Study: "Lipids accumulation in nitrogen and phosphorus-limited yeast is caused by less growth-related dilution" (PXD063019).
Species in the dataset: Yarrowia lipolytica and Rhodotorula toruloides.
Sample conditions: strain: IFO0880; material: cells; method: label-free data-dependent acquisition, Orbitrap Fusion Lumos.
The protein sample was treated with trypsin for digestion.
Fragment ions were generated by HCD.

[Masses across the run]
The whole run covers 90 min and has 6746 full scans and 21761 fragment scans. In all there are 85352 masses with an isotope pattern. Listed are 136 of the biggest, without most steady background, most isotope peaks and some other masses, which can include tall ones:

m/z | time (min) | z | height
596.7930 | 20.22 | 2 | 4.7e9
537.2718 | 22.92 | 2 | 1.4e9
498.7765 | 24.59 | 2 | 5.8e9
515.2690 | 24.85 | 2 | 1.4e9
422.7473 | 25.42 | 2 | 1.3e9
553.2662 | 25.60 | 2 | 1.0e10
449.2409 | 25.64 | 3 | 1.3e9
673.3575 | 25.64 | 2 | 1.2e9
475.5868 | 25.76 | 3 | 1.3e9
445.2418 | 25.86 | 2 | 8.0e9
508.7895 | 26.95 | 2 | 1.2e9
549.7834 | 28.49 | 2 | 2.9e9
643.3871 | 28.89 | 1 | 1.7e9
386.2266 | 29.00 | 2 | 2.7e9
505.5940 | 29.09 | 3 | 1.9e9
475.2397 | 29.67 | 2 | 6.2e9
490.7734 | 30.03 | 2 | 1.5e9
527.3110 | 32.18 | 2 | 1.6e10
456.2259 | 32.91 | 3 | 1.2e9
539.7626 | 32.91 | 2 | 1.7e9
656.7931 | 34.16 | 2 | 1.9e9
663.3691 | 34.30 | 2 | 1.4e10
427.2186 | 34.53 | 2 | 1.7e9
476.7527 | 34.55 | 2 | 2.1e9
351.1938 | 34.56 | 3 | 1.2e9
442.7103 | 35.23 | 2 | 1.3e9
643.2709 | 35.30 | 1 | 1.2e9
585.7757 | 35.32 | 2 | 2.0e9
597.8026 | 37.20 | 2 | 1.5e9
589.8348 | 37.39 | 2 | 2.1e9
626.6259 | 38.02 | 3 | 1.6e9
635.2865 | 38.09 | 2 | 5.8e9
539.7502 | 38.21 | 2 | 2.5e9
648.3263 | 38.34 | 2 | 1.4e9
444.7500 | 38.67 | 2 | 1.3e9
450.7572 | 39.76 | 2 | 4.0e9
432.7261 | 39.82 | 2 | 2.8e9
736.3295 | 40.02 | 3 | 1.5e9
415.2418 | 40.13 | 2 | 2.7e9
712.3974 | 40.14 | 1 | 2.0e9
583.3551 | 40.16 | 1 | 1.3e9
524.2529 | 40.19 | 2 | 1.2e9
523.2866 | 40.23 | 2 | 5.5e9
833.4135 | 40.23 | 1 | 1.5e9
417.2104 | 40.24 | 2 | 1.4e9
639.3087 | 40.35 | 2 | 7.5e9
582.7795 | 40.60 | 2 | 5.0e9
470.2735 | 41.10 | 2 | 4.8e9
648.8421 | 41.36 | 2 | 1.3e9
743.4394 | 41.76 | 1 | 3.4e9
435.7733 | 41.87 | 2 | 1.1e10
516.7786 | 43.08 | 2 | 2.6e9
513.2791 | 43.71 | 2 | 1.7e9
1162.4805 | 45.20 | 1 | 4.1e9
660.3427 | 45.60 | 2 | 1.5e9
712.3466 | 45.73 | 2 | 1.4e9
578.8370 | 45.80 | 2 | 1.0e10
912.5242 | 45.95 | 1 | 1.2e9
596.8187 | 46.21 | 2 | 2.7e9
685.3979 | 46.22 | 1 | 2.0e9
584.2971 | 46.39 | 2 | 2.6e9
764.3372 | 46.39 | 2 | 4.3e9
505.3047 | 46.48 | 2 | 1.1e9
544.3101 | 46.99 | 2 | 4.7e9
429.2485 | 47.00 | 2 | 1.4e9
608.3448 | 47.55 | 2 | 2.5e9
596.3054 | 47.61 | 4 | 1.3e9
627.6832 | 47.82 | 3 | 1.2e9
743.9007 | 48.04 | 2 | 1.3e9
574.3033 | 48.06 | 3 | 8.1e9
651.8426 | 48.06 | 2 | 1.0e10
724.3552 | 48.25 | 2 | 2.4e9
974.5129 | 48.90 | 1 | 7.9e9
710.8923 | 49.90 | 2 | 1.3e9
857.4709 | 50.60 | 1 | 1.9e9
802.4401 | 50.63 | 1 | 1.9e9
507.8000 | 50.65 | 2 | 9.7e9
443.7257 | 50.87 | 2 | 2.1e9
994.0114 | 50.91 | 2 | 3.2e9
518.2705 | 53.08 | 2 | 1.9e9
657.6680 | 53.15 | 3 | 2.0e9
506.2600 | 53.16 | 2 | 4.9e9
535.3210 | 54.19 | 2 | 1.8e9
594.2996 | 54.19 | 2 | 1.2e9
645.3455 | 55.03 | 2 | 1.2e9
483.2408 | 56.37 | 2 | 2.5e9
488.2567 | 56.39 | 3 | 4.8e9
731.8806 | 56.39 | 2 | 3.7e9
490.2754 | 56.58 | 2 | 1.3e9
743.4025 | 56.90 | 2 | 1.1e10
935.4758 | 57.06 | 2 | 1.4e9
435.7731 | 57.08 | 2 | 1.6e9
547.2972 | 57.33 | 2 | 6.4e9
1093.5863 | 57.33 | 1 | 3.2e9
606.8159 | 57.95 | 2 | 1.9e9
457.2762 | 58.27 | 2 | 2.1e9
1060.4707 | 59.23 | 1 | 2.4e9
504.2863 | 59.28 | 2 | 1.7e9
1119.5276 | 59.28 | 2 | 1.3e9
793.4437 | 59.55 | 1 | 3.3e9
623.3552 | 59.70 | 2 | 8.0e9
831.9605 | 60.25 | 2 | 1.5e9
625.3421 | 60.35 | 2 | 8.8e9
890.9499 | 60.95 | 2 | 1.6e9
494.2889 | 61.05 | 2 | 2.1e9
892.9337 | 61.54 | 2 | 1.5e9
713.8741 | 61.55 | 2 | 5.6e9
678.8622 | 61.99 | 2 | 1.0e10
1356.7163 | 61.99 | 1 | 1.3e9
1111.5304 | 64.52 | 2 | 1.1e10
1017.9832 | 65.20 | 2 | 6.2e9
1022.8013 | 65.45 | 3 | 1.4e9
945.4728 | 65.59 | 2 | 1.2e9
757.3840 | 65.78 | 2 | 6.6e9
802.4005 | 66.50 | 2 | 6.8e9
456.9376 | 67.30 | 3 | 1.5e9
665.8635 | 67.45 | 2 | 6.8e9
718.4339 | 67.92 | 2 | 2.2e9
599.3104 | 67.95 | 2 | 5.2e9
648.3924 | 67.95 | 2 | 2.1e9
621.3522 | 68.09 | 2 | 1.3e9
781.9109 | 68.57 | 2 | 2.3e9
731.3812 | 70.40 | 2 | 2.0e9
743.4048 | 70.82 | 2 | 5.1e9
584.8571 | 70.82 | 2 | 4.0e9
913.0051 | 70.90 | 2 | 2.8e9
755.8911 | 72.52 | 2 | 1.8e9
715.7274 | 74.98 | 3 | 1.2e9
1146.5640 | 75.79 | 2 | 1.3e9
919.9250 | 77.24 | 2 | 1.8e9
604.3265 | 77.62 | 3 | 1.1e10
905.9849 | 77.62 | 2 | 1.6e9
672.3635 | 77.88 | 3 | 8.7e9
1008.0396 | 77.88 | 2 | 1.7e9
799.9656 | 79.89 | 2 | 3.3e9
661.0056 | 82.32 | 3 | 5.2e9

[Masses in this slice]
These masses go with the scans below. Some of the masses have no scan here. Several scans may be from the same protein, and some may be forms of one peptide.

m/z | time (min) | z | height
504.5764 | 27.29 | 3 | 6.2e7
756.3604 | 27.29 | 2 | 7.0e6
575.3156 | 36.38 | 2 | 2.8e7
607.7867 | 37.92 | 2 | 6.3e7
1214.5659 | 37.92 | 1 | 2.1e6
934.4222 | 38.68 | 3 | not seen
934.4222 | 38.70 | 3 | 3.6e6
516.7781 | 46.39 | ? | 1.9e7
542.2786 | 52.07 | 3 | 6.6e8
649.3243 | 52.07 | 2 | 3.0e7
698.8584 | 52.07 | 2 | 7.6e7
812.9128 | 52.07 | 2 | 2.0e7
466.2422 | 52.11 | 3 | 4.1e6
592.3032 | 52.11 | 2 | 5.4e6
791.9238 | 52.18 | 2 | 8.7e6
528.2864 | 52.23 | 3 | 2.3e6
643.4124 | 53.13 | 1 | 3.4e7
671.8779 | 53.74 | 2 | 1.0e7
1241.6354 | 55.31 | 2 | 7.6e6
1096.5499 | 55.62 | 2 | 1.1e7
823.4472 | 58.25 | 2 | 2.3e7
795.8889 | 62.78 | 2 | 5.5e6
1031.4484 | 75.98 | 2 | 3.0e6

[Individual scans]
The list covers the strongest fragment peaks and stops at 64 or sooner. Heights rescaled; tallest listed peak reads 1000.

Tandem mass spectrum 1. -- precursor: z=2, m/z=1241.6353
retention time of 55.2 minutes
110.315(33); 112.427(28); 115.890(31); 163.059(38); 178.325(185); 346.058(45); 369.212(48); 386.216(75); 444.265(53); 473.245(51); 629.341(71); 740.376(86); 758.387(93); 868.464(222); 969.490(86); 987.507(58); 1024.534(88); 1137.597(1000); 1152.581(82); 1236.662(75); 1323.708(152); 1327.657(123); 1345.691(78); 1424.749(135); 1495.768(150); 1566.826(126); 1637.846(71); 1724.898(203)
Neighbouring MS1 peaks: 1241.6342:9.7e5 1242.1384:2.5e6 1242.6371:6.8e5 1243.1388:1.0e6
Rank 1: FAGGQPTVSAAATSVPATPAAGVSPGGR
Estimated confidence: 90%
Could also be: none found
From: FGENESH: predicted gene_6.231 protein (FGENESH: predicted gene_6.231, A0A0K3CET5)
Fragment annotation: y4 at 386.216; y5 at 473.245; y7 at 629.341; y10 at 868.464; y13 at 1137.597; y14 at 1236.662; y15 at 1323.708; y16 at 1424.749; y17 at 1495.768; y18 at 1566.826; y19 at 1637.846; y20 at 1724.898; b8 at 758.387; b11 at 987.507; b15 at 1345.691; b8-H2O at 740.376; b11-H2O at 969.490; b15-H2O at 1327.657; VPAT internal at 369.212

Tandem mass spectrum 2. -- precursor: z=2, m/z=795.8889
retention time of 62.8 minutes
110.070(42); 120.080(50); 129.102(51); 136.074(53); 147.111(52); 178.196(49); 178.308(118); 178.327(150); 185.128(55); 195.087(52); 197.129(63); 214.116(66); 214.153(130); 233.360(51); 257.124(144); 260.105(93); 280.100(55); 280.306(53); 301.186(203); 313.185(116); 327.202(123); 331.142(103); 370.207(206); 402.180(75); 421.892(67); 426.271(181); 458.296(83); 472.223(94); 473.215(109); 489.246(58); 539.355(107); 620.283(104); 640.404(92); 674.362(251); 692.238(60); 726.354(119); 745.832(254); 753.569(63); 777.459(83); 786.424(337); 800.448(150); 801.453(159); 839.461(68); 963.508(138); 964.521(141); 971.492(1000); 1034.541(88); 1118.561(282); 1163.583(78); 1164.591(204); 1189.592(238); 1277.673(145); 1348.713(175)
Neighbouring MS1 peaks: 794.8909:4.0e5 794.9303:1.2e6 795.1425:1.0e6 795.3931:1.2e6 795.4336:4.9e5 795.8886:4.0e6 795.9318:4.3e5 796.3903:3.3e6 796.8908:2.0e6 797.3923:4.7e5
Rank 1: AAMQAFPAEPSAPFR
Estimated confidence: 90%
Could also be: none found
From: FGENESH: predicted gene_6.475 protein (FGENESH: predicted gene_6.475, A0A0K3CGH3)
Fragment annotation: y6 at 674.362; y9 at 971.492; y10 at 1118.561; y11 at 1189.592; b4 at 402.180; b5 at 473.215; b6 at 620.283; AMQ internal at 331.142; imm. F at 120.080
Another precursor seems to contribute: QIALEAYGPTSPLTK (2+, m/z 794.93): y1 at 147.111; b3 at 313.185; b4 at 426.271; y4 at 458.296; y8 at 800.448; y9 at 963.508; y11 at 1163.583

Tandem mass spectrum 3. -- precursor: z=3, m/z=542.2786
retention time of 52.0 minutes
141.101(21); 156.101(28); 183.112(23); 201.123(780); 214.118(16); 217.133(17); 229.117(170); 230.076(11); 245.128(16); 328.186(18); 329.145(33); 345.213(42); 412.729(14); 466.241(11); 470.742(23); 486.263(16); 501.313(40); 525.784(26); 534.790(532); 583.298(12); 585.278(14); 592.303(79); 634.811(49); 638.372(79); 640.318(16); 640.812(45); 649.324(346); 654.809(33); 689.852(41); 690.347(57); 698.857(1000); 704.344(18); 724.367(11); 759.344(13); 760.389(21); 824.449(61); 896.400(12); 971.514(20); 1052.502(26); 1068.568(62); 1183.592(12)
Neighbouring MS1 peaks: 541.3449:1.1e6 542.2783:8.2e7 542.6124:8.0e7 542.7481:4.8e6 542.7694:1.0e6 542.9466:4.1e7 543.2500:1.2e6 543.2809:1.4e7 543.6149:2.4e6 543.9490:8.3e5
Rank 1: DIVNDPFWHRPTK
Estimated confidence: 99%
Could also be: none found
From: Uncharacterized protein (FGENESH: predicted gene_4.153, A0A0K3CH52)
Fragment annotation: y3 at 345.213; y4 at 501.313; y5 at 638.372; y6 at 824.449; y6^2+ at 412.729; y7 at 971.514; y7^2+ at 486.263; y8 at 1068.568; y8^2+ at 534.790; y9 at 1183.592; y9^2+ at 592.303; y10^2+ at 649.324; y11^2+ at 698.857; y11^3+ at 466.241; b2 at 229.117; b3 at 328.186; b10^2+ at 640.812; y8-H2O^2+ at 525.784; y9-H2O^2+ at 583.298; y10-H2O^2+ at 640.318; y11-H2O^2+ at 689.852; y11-NH3^2+ at 690.347; a2 at 201.123; VN internal at 214.118; PF-CO internal at 217.133; ND internal at 230.076; PF internal at 245.128; VND internal at 329.145; PFWHR internal at 724.367

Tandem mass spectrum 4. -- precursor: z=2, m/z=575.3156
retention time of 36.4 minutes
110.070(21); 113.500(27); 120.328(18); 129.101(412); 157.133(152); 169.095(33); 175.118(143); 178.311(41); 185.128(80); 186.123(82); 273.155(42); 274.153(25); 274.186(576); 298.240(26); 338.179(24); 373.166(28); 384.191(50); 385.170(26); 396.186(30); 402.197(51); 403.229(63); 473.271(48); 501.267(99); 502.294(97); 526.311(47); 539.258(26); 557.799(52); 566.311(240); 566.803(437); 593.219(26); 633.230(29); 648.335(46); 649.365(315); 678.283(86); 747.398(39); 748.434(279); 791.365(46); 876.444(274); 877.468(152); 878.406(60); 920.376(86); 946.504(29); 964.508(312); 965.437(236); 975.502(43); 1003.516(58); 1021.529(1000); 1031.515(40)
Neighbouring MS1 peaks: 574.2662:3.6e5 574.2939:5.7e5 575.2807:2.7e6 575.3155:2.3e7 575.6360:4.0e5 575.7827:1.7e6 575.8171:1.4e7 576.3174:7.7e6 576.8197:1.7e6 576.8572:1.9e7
Rank 1: KGSEVFVEVR
Estimated confidence: 99%
Could also be: none found
From: Aminomethyltransferase (FGENESH: predicted gene_3.132, A0A0K3CBB6)
Fragment annotation: y1 at 175.118; y2 at 274.186; y3 at 403.229; y4 at 502.294; y5 at 649.365; y6 at 748.434; y7 at 877.468; y8 at 964.508; y9 at 1021.529; b2 at 186.123; b3 at 273.155; b4 at 402.197; b5 at 501.267; b6 at 648.335; b7 at 747.398; b8 at 876.444; y8-H2O at 946.504; y9-H2O at 1003.516; b2-NH3 at 169.095; b4-H2O at 384.191; b4-NH3 at 385.170; a5 at 473.271; parent-H2O^2+ at 566.311; parent-NH3^2+ at 566.803

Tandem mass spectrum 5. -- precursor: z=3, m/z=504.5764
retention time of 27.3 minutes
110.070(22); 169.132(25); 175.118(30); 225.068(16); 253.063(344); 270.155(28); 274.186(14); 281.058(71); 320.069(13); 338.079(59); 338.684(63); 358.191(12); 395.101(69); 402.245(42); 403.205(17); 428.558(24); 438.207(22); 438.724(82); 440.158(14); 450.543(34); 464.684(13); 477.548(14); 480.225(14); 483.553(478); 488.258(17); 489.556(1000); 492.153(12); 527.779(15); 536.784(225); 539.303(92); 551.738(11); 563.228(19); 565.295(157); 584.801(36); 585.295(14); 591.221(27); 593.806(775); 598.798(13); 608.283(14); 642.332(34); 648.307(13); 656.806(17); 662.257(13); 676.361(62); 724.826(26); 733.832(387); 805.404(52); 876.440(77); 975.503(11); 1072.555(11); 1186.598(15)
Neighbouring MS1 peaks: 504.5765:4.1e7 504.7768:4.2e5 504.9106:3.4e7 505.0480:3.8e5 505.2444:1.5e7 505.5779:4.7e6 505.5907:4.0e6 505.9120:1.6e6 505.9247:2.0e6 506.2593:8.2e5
Rank 1: C[Nethylmaleimide]PGGPVAEHHQVR
Estimated confidence: 99%
Could also be: none found
From: Aminomethyltransferase (FGENESH: predicted gene_3.132, A0A0K3CBB6)
Fragment annotation: y1 at 175.118; y2 at 274.186; y3 at 402.245; y4 at 539.303; y4^2+ at 270.155; y5 at 676.361; y5^2+ at 338.684; y6 at 805.404; y6^2+ at 403.205; y7 at 876.440; y7^2+ at 438.724; y8 at 975.503; y8^2+ at 488.258; y9 at 1072.555; y9^2+ at 536.784; y10^2+ at 565.295; y11 at 1186.598; y11^2+ at 593.806; y12^2+ at 642.332; y12^3+ at 428.558; b4 at 440.158; y9-H2O^2+ at 527.779; y11-H2O^2+ at 584.801; y11-NH3^2+ at 585.295; imm. H at 110.070

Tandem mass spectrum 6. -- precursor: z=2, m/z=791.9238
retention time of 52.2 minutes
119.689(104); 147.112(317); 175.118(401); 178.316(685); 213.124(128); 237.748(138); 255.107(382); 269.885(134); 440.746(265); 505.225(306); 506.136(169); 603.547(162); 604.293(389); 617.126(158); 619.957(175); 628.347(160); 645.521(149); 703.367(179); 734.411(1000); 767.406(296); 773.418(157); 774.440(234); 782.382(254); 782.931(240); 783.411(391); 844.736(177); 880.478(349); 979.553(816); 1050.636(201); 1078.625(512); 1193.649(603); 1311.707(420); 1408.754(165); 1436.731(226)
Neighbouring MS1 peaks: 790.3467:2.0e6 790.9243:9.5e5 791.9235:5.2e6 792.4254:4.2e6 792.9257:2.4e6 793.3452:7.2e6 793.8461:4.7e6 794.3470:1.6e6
Rank 1: DRPEAVVLVVDNEK
Estimated confidence: 99%
Could also be: none found
From: FGENESH: predicted gene_9.268 protein (FGENESH: predicted gene_9.268, A0A0K3CPE4)
Fragment annotation: y1 at 147.112; y4 at 505.225; y5 at 604.293; y6 at 703.367; y12 at 1311.707; y13^2+ at 734.411; b7 at 767.406; b8 at 880.478; b8^2+ at 440.746; b9 at 979.553; b10 at 1078.625; b11 at 1193.649; b13 at 1436.731; b2-NH3 at 255.107; parent-H2O^2+ at 782.931; parent-NH3^2+ at 783.411

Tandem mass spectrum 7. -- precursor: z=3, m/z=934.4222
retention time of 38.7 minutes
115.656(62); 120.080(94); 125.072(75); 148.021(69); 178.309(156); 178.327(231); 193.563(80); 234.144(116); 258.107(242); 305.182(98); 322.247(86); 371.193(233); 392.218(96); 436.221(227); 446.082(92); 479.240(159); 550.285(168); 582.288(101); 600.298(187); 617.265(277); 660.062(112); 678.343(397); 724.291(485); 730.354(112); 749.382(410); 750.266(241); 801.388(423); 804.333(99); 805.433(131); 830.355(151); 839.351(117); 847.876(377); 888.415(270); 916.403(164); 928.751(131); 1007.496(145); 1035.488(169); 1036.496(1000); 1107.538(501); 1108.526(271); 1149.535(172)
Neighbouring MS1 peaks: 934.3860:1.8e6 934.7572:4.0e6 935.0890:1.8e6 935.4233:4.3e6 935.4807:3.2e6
Rank 1: SRSGNDLASFNTSN[Deamidated]GNAATGEAGAASSASK
Estimated confidence: 85%
Could also be: SRSGNDLASFNTSNGN[Deamidated]AATGEAGAASSASK (5%)
From: FGENESH: predicted gene_6.231 protein (FGENESH: predicted gene_6.231, A0A0K3CET5)
Fragment annotation (first sequence): y2 at 234.144; y3 at 305.182; y4 at 392.218; y5 at 479.240; y6 at 550.285; y8 at 678.343; y9 at 749.382; y12 at 1036.496; y13 at 1107.538; b6 at 617.265; b7 at 730.354; b8 at 801.388; b9 at 888.415; b10 at 1035.488; b11 at 1149.535; b17^2+ at 847.876; b17-NH3^2+ at 839.351; a10 at 1007.496; parent-NH3^3+ at 928.751; GEA internal at 258.107; imm. F at 120.080

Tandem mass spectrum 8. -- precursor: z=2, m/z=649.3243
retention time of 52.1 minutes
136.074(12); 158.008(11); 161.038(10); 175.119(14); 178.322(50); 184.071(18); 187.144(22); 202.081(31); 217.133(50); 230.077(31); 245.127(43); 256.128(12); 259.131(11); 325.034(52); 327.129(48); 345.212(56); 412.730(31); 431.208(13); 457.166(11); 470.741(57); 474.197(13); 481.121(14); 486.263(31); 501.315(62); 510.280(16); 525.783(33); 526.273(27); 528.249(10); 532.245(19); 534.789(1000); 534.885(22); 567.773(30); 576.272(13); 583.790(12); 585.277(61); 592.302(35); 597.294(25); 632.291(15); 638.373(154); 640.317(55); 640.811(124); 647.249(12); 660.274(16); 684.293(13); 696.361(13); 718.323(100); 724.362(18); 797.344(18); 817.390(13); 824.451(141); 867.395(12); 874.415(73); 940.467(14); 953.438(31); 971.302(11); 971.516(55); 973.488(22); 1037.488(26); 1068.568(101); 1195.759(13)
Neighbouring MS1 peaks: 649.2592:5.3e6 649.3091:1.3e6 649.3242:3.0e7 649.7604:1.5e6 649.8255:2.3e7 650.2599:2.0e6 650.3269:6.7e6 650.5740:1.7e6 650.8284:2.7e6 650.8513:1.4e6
Against scan 3, this peptide measures about 327.18 Da lighter. The two peak together, so the shorter may have broken off the longer in the ion source. Shared peaks include that scan's y5, y6, y6^2+, y7, y7^2+, y8, y8^2+ and y9^2+.
Rank 1: NDPFWHRPTK
Estimated confidence: 99%
Could also be: none found
From: Uncharacterized protein (FGENESH: predicted gene_4.153, A0A0K3CH52)
Fragment annotation: y3 at 345.212; y4 at 501.315; y5 at 638.373; y6 at 824.451; y6^2+ at 412.730; y7 at 971.516; y7^2+ at 486.263; y8 at 1068.568; y8^2+ at 534.789; y9^2+ at 592.302; b2 at 230.077; b3 at 327.129; b4 at 474.197; b5 at 660.274; b7 at 953.438; b9^2+ at 576.272; y8-H2O^2+ at 525.783; y8-NH3^2+ at 526.273; y9-NH3^2+ at 583.790; b4-NH3 at 457.166; a2 at 202.081; parent-H2O^2+ at 640.317; parent-NH3^2+ at 640.811; PF-CO internal at 217.133; PF internal at 245.127; PFW internal at 431.208; PFWHR internal at 724.362

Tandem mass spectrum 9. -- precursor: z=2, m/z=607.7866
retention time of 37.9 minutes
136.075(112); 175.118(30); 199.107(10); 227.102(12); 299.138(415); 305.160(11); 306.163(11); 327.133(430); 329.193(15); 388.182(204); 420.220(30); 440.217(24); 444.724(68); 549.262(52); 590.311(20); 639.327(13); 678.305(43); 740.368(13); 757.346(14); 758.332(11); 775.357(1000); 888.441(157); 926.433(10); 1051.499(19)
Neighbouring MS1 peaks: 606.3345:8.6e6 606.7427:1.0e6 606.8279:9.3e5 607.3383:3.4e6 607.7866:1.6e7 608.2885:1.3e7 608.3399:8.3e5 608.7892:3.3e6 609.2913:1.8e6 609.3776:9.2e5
Rank 1: YYIPEEASSR
Estimated confidence: 99%
Could also be: none found
From: FGENESH: predicted gene_6.475 protein (FGENESH: predicted gene_6.475, A0A0K3CGH3)
Fragment annotation: y1 at 175.118; y4 at 420.220; y5 at 549.262; y6 at 678.305; y7 at 775.357; y7^2+ at 388.182; y8 at 888.441; y8^2+ at 444.724; y9 at 1051.499; b2 at 327.133; b3 at 440.217; y7-H2O at 757.346; y7-NH3 at 758.332; a2 at 299.138; PE-CO internal at 199.107; PE internal at 227.102; imm. Y at 136.075

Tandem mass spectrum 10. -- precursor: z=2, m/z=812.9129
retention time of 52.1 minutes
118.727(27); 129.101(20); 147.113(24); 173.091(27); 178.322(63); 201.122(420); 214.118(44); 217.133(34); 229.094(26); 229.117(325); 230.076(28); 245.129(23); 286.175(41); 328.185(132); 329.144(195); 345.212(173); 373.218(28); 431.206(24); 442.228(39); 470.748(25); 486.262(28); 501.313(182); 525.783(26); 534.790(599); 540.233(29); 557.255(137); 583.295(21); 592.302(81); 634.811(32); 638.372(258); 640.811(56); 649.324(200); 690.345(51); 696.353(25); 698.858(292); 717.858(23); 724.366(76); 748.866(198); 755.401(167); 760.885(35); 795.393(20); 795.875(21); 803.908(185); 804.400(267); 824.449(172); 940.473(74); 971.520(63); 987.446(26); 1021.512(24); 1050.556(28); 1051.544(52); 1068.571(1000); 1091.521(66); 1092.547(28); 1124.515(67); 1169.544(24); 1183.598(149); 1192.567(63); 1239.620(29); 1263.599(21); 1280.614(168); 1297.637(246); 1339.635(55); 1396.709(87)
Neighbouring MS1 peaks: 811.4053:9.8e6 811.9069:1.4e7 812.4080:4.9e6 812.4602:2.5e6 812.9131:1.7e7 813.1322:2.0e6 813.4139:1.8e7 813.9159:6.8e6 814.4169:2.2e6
The same neutral mass as scan 3, at another charge and at about the same time. Shared peaks include scan 3's y7, y7^2+, y8, y8^2+, y9, y9^2+, y10^2+ and y11^2+.
Rank 1: DIVNDPFWHRPTK
Estimated confidence: 99%
Could also be: none found
From: Uncharacterized protein (FGENESH: predicted gene_4.153, A0A0K3CH52)
Fragment annotation: y1 at 147.113; y3 at 345.212; y4 at 501.313; y5 at 638.372; y6 at 824.449; y7 at 971.520; y7^2+ at 486.262; y8 at 1068.571; y8^2+ at 534.790; y9 at 1183.598; y9^2+ at 592.302; y10 at 1297.637; y10^2+ at 649.324; y11 at 1396.709; y11^2+ at 698.858; y12^2+ at 755.401; b2 at 229.117; b3 at 328.185; b4 at 442.228; b5 at 557.255; b8 at 987.446; b9 at 1124.515; b10 at 1280.614; b10^2+ at 640.811; y1-H2O at 129.101; y8-H2O at 1050.556; y8-NH3 at 1051.544; y8-H2O^2+ at 525.783; y9-H2O^2+ at 583.295; y11-NH3^2+ at 690.345; b5-NH3 at 540.233; b10-NH3 at 1263.599; a2 at 201.122; parent-H2O^2+ at 803.908; parent-NH3^2+ at 804.400; VN internal at 214.118; PF-CO internal at 217.133; ND internal at 230.076; PF internal at 245.129; VND internal at 329.144; PFW internal at 431.206; PFWHR internal at 724.366

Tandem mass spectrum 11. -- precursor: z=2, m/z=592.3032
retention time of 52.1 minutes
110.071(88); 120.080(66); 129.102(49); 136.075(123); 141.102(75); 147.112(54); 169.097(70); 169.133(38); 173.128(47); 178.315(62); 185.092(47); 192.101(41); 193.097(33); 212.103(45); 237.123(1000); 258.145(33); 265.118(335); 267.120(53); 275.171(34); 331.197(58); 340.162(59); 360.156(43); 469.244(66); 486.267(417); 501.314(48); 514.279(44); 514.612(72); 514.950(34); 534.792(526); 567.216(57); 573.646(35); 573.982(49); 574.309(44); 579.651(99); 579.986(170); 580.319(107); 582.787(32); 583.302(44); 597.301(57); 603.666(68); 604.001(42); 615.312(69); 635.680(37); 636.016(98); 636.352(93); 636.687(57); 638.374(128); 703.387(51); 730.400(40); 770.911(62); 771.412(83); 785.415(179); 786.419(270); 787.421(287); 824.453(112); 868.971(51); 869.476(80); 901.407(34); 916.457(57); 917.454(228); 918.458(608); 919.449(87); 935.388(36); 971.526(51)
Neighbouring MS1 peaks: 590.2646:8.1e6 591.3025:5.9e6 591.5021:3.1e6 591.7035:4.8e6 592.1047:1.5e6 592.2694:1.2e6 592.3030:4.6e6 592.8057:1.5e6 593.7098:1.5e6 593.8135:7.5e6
Against scan 8, the neutral mass is about 114.04 Da lighter. The peaks in common include scan 8's y4, y5, y6, y7, y7^2+ and y8^2+. Shifted by that mass: scan 8's b4 to 360.156 (b3 here).
Rank 1: DPFWHRPTK
Estimated confidence: 99%
Could also be: none found
From: Uncharacterized protein (FGENESH: predicted gene_4.153, A0A0K3CH52)
Fragment annotation: y1 at 147.112; y4 at 501.314; y5 at 638.374; y6 at 824.453; y7 at 971.526; y7^2+ at 486.267; y8^2+ at 534.792; b3 at 360.156; y1-H2O at 129.102; a2 at 185.092; parent-H2O^2+ at 583.302; imm. H at 110.071; imm. F at 120.080

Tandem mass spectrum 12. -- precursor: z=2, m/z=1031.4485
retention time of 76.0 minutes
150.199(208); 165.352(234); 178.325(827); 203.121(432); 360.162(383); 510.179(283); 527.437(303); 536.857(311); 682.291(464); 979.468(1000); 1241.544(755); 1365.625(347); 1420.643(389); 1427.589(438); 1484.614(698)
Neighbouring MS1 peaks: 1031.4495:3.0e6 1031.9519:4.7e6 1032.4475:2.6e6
Rank 1: MVEFAGWDM[Oxidation]PLSYEGADK
Estimated confidence: 90%
Could also be: none found
From: Aminomethyltransferase (FGENESH: predicted gene_3.132, A0A0K3CBB6)
Fragment annotation: y6 at 682.291; y9 at 979.468; y11 at 1241.544; y12 at 1427.589; y13 at 1484.614; b3 at 360.162; a2 at 203.121

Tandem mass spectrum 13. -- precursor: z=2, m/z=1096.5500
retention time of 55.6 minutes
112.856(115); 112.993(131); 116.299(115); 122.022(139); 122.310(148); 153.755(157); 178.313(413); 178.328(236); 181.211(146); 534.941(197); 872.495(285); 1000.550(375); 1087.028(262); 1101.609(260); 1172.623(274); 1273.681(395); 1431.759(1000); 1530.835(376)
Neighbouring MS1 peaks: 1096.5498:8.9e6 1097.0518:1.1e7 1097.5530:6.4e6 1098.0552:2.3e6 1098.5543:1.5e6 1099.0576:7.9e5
Rank 1: VGSMSEAVGTTATGAGGGGAILATR
Estimated confidence: 90%
Could also be: none found
From: FGENESH: predicted gene_6.475 protein (FGENESH: predicted gene_6.475, A0A0K3CGH3)
Fragment annotation: y10 at 872.495; y12 at 1000.550; y13 at 1101.609; y14 at 1172.623; y15 at 1273.681; y17 at 1431.759; y18 at 1530.835

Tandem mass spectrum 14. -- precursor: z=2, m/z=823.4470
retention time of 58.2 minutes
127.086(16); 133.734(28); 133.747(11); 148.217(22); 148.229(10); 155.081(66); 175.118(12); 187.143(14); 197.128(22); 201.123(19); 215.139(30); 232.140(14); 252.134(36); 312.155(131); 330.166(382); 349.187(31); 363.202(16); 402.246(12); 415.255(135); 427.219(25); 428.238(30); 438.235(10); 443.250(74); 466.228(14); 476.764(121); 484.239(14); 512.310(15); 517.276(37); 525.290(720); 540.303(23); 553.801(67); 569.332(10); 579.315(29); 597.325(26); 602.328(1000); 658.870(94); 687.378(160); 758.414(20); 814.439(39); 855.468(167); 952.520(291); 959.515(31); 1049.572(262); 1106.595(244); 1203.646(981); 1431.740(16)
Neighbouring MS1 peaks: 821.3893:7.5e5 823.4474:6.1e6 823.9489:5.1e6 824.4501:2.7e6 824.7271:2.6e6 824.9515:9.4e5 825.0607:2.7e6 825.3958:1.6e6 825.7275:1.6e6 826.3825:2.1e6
Rank 1: LTDLPGPPPAPSTGLGR
Estimated confidence: 99%
Could also be: none found
From: FGENESH: predicted gene_6.475 protein (FGENESH: predicted gene_6.475, A0A0K3CGH3)
Fragment annotation: y1 at 175.118; y2 at 232.140; y4 at 402.246; y7 at 687.378; y8 at 758.414; y9 at 855.468; y9^2+ at 428.238; y10 at 952.520; y10^2+ at 476.764; y11 at 1049.572; y11^2+ at 525.290; y12 at 1106.595; y12^2+ at 553.801; y13 at 1203.646; y13^2+ at 602.328; y14^2+ at 658.870; b2 at 215.139; b3 at 330.166; b4 at 443.250; b5 at 540.303; b6 at 597.325; b10 at 959.515; b2-H2O at 197.128; b3-H2O at 312.155; b6-H2O at 579.315; a2 at 187.143; a4 at 415.255; a5 at 512.310; a6 at 569.332; parent-H2O^2+ at 814.439; PG-CO internal at 127.086; PG internal at 155.081; PGP internal at 252.134; PGPP internal at 349.187; PPPA internal at 363.202; TDLP internal at 427.219; PGPPPA internal at 517.276

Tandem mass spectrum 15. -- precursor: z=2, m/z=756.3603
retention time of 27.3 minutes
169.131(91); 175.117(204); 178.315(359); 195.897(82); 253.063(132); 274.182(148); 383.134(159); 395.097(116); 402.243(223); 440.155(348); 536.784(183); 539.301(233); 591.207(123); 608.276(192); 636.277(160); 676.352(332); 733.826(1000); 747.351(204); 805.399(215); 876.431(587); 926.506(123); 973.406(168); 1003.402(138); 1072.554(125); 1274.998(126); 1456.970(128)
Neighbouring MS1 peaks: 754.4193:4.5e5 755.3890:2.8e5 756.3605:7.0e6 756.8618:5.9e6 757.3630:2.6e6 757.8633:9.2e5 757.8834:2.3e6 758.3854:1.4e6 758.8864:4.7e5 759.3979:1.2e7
Same neutral mass as scan 5, in a different charge state and at about the same time. Shared peaks include scan 5's y2, y3, y4, y5, y6, y7, y9 and y9^2+.
Rank 1: C[Nethylmaleimide]PGGPVAEHHQVR
Estimated confidence: 99%
Could also be: none found
From: Aminomethyltransferase (FGENESH: predicted gene_3.132, A0A0K3CBB6)
Fragment annotation: y1 at 175.117; y2 at 274.182; y3 at 402.243; y4 at 539.301; y5 at 676.352; y6 at 805.399; y7 at 876.431; y9 at 1072.554; y9^2+ at 536.784; b3 at 383.134; b4 at 440.155; b6 at 636.277; b9 at 973.406; a6 at 608.276; parent-H2O^2+ at 747.351

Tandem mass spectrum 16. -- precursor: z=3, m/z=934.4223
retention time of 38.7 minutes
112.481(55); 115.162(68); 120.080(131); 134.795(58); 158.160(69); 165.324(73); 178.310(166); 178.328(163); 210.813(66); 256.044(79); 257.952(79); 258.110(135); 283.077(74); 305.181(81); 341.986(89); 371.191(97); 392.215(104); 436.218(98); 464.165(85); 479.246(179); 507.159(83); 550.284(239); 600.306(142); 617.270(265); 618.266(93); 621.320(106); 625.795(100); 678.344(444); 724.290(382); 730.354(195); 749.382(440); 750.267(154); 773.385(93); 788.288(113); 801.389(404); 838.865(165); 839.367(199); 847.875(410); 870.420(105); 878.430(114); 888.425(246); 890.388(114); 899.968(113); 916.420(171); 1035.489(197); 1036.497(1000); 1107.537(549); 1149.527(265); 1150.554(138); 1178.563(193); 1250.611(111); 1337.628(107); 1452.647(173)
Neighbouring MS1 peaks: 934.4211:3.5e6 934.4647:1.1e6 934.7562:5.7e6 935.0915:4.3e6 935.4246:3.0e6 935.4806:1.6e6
Same precursor as scan 7 and at about the same time. Shared peaks include scan 7's y3, y4, y5, y6, y8, y9, y12 and y13.
Rank 1: SRSGNDLASFNTSN[Deamidated]GNAATGEAGAASSASK
Estimated confidence: 90%
Could also be: none found
From: FGENESH: predicted gene_6.231 protein (FGENESH: predicted gene_6.231, A0A0K3CET5)
Fragment annotation: y3 at 305.181; y4 at 392.215; y5 at 479.246; y6 at 550.284; y7 at 621.320; y8 at 678.344; y9 at 749.382; y10 at 878.430; y12 at 1036.497; y13 at 1107.537; y14 at 1178.563; b6 at 617.270; b7 at 730.354; b8 at 801.389; b9 at 888.425; b10 at 1035.489; b11 at 1149.527; b12^2+ at 625.795; b13 at 1337.628; b14 at 1452.647; b17^2+ at 847.875; b9-H2O at 870.420; b17-H2O^2+ at 838.865; b17-NH3^2+ at 839.367; GEA internal at 258.110; imm. F at 120.080

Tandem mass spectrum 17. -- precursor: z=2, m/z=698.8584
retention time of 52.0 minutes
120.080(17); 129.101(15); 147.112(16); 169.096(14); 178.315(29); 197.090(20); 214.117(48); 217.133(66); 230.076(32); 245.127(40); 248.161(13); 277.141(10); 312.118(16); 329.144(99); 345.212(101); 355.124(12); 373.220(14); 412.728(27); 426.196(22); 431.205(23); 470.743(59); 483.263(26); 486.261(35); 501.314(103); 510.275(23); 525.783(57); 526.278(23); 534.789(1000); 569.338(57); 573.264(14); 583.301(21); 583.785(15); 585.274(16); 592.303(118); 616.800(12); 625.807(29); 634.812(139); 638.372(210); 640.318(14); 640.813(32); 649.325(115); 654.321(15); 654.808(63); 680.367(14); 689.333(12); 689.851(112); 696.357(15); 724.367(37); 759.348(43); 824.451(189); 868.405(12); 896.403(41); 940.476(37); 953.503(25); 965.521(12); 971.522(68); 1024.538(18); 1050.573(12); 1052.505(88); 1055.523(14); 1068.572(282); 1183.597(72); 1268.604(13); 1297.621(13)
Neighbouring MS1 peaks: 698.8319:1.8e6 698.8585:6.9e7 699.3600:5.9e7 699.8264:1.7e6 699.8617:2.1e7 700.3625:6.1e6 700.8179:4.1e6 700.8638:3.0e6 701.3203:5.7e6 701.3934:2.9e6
Relative to scan 8, the neutral mass is about 99.07 Da heavier. The two peak together, so the shorter may have broken off the longer in the ion source. Shared peaks include that scan's y5, y6, y6^2+, y7, y7^2+, y8, y8^2+ and y9^2+. Shifted by that mass: scan 8's b2 to 329.144 (b3 here), b3 to 426.196 (b4 here), b4 to 573.264 (b5 here), b5 to 759.348 (b6 here), b7 to 1052.505 (b8 here).
Rank 1: VNDPFWHRPTK
Estimated confidence: 99%
Could also be: none found
From: Uncharacterized protein (FGENESH: predicted gene_4.153, A0A0K3CH52)
Fragment annotation: y1 at 147.112; y2 at 248.161; y3 at 345.212; y4 at 501.314; y5 at 638.372; y6 at 824.451; y6^2+ at 412.728; y7 at 971.522; y7^2+ at 486.261; y8 at 1068.572; y8^2+ at 534.789; y9 at 1183.597; y9^2+ at 592.303; y10^2+ at 649.325; b2 at 214.117; b3 at 329.144; b4 at 426.196; b5 at 573.264; b6 at 759.348; b7 at 896.403; b8 at 1052.505; b10^2+ at 625.807; y1-H2O at 129.101; y7-H2O at 953.503; y8-H2O at 1050.573; y8-H2O^2+ at 525.783; y8-NH3^2+ at 526.278; y9-H2O^2+ at 583.301; y9-NH3^2+ at 583.785; y10-H2O^2+ at 640.318; y10-NH3^2+ at 640.813; b2-NH3 at 197.090; b3-NH3 at 312.118; b10-H2O^2+ at 616.800; a7 at 868.405; parent-H2O^2+ at 689.851; PF-CO internal at 217.133; ND internal at 230.076; PF internal at 245.127; PFW internal at 431.205; PFWHR internal at 724.367; imm. F at 120.080

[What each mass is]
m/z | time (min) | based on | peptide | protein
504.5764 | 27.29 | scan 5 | C[Nethylmaleimide]PGGPVAEHHQVR | Aminomethyltransferase (A0A0K3CBB6)
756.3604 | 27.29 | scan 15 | C[Nethylmaleimide]PGGPVAEHHQVR | Aminomethyltransferase (A0A0K3CBB6)
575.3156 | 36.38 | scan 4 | KGSEVFVEVR | Aminomethyltransferase (A0A0K3CBB6)
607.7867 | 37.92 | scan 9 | YYIPEEASSR | FGENESH: predicted gene_6.475 protein (A0A0K3CGH3)
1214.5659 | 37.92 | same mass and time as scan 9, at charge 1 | YYIPEEASSR | FGENESH: predicted gene_6.475 protein (A0A0K3CGH3)
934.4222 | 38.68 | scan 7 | SRSGNDLASFNTSN[Deamidated]GNAATGEAGAASSASK | FGENESH: predicted gene_6.231 protein (A0A0K3CET5)
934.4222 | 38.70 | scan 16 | SRSGNDLASFNTSN[Deamidated]GNAATGEAGAASSASK | FGENESH: predicted gene_6.231 protein (A0A0K3CET5)
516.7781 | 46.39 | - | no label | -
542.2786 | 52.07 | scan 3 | DIVNDPFWHRPTK | Uncharacterized protein (A0A0K3CH52)
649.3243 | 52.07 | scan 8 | NDPFWHRPTK | Uncharacterized protein (A0A0K3CH52)
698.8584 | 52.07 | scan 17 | VNDPFWHRPTK | Uncharacterized protein (A0A0K3CH52)
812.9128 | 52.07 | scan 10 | DIVNDPFWHRPTK | Uncharacterized protein (A0A0K3CH52)
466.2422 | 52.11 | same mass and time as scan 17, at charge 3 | VNDPFWHRPTK | Uncharacterized protein (A0A0K3CH52)
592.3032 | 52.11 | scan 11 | DPFWHRPTK | Uncharacterized protein (A0A0K3CH52)
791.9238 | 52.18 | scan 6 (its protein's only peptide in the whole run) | DRPEAVVLVVDNEK | FGENESH: predicted gene_9.268 protein (A0A0K3CPE4) (rests on one peptide)
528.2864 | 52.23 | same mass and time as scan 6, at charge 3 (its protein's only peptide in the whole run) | DRPEAVVLVVDNEK | FGENESH: predicted gene_9.268 protein (A0A0K3CPE4) (rests on one peptide)
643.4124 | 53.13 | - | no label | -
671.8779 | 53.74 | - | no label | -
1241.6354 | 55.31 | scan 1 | FAGGQPTVSAAATSVPATPAAGVSPGGR | FGENESH: predicted gene_6.231 protein (A0A0K3CET5)
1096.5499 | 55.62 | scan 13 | VGSMSEAVGTTATGAGGGGAILATR | FGENESH: predicted gene_6.475 protein (A0A0K3CGH3)
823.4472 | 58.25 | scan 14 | LTDLPGPPPAPSTGLGR | FGENESH: predicted gene_6.475 protein (A0A0K3CGH3)
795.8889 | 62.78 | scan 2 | AAMQAFPAEPSAPFR | FGENESH: predicted gene_6.475 protein (A0A0K3CGH3)
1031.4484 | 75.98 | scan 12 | MVEFAGWDM[Oxidation]PLSYEGADK | Aminomethyltransferase (A0A0K3CBB6)

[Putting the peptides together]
- Scans 1, 7 and 16: 2 peptides of FGENESH: predicted gene_6.231 protein (FGENESH: predicted gene_6.231, A0A0K3CET5). These scans cover residues 137-166 and 269-296 of its 858 residues.
- Scans 2, 9, 13 and 14: 4 peptides of FGENESH: predicted gene_6.475 protein (FGENESH: predicted gene_6.475, A0A0K3CGH3). These scans cover residues 587-613, 860-884 and 1319-1333 of its 1634 residues.
- Scans 3, 8, 10, 11 and 17: 4 peptides of Uncharacterized protein (FGENESH: predicted gene_4.153, A0A0K3CH52). These scans cover residues 134-146 of its 236 residues.
- Scans 4, 5, 12 and 15: 3 peptides of Aminomethyltransferase (FGENESH: predicted gene_3.132, A0A0K3CBB6). These scans cover residues 46-63, 66-78 and 400-409 of its 431 residues.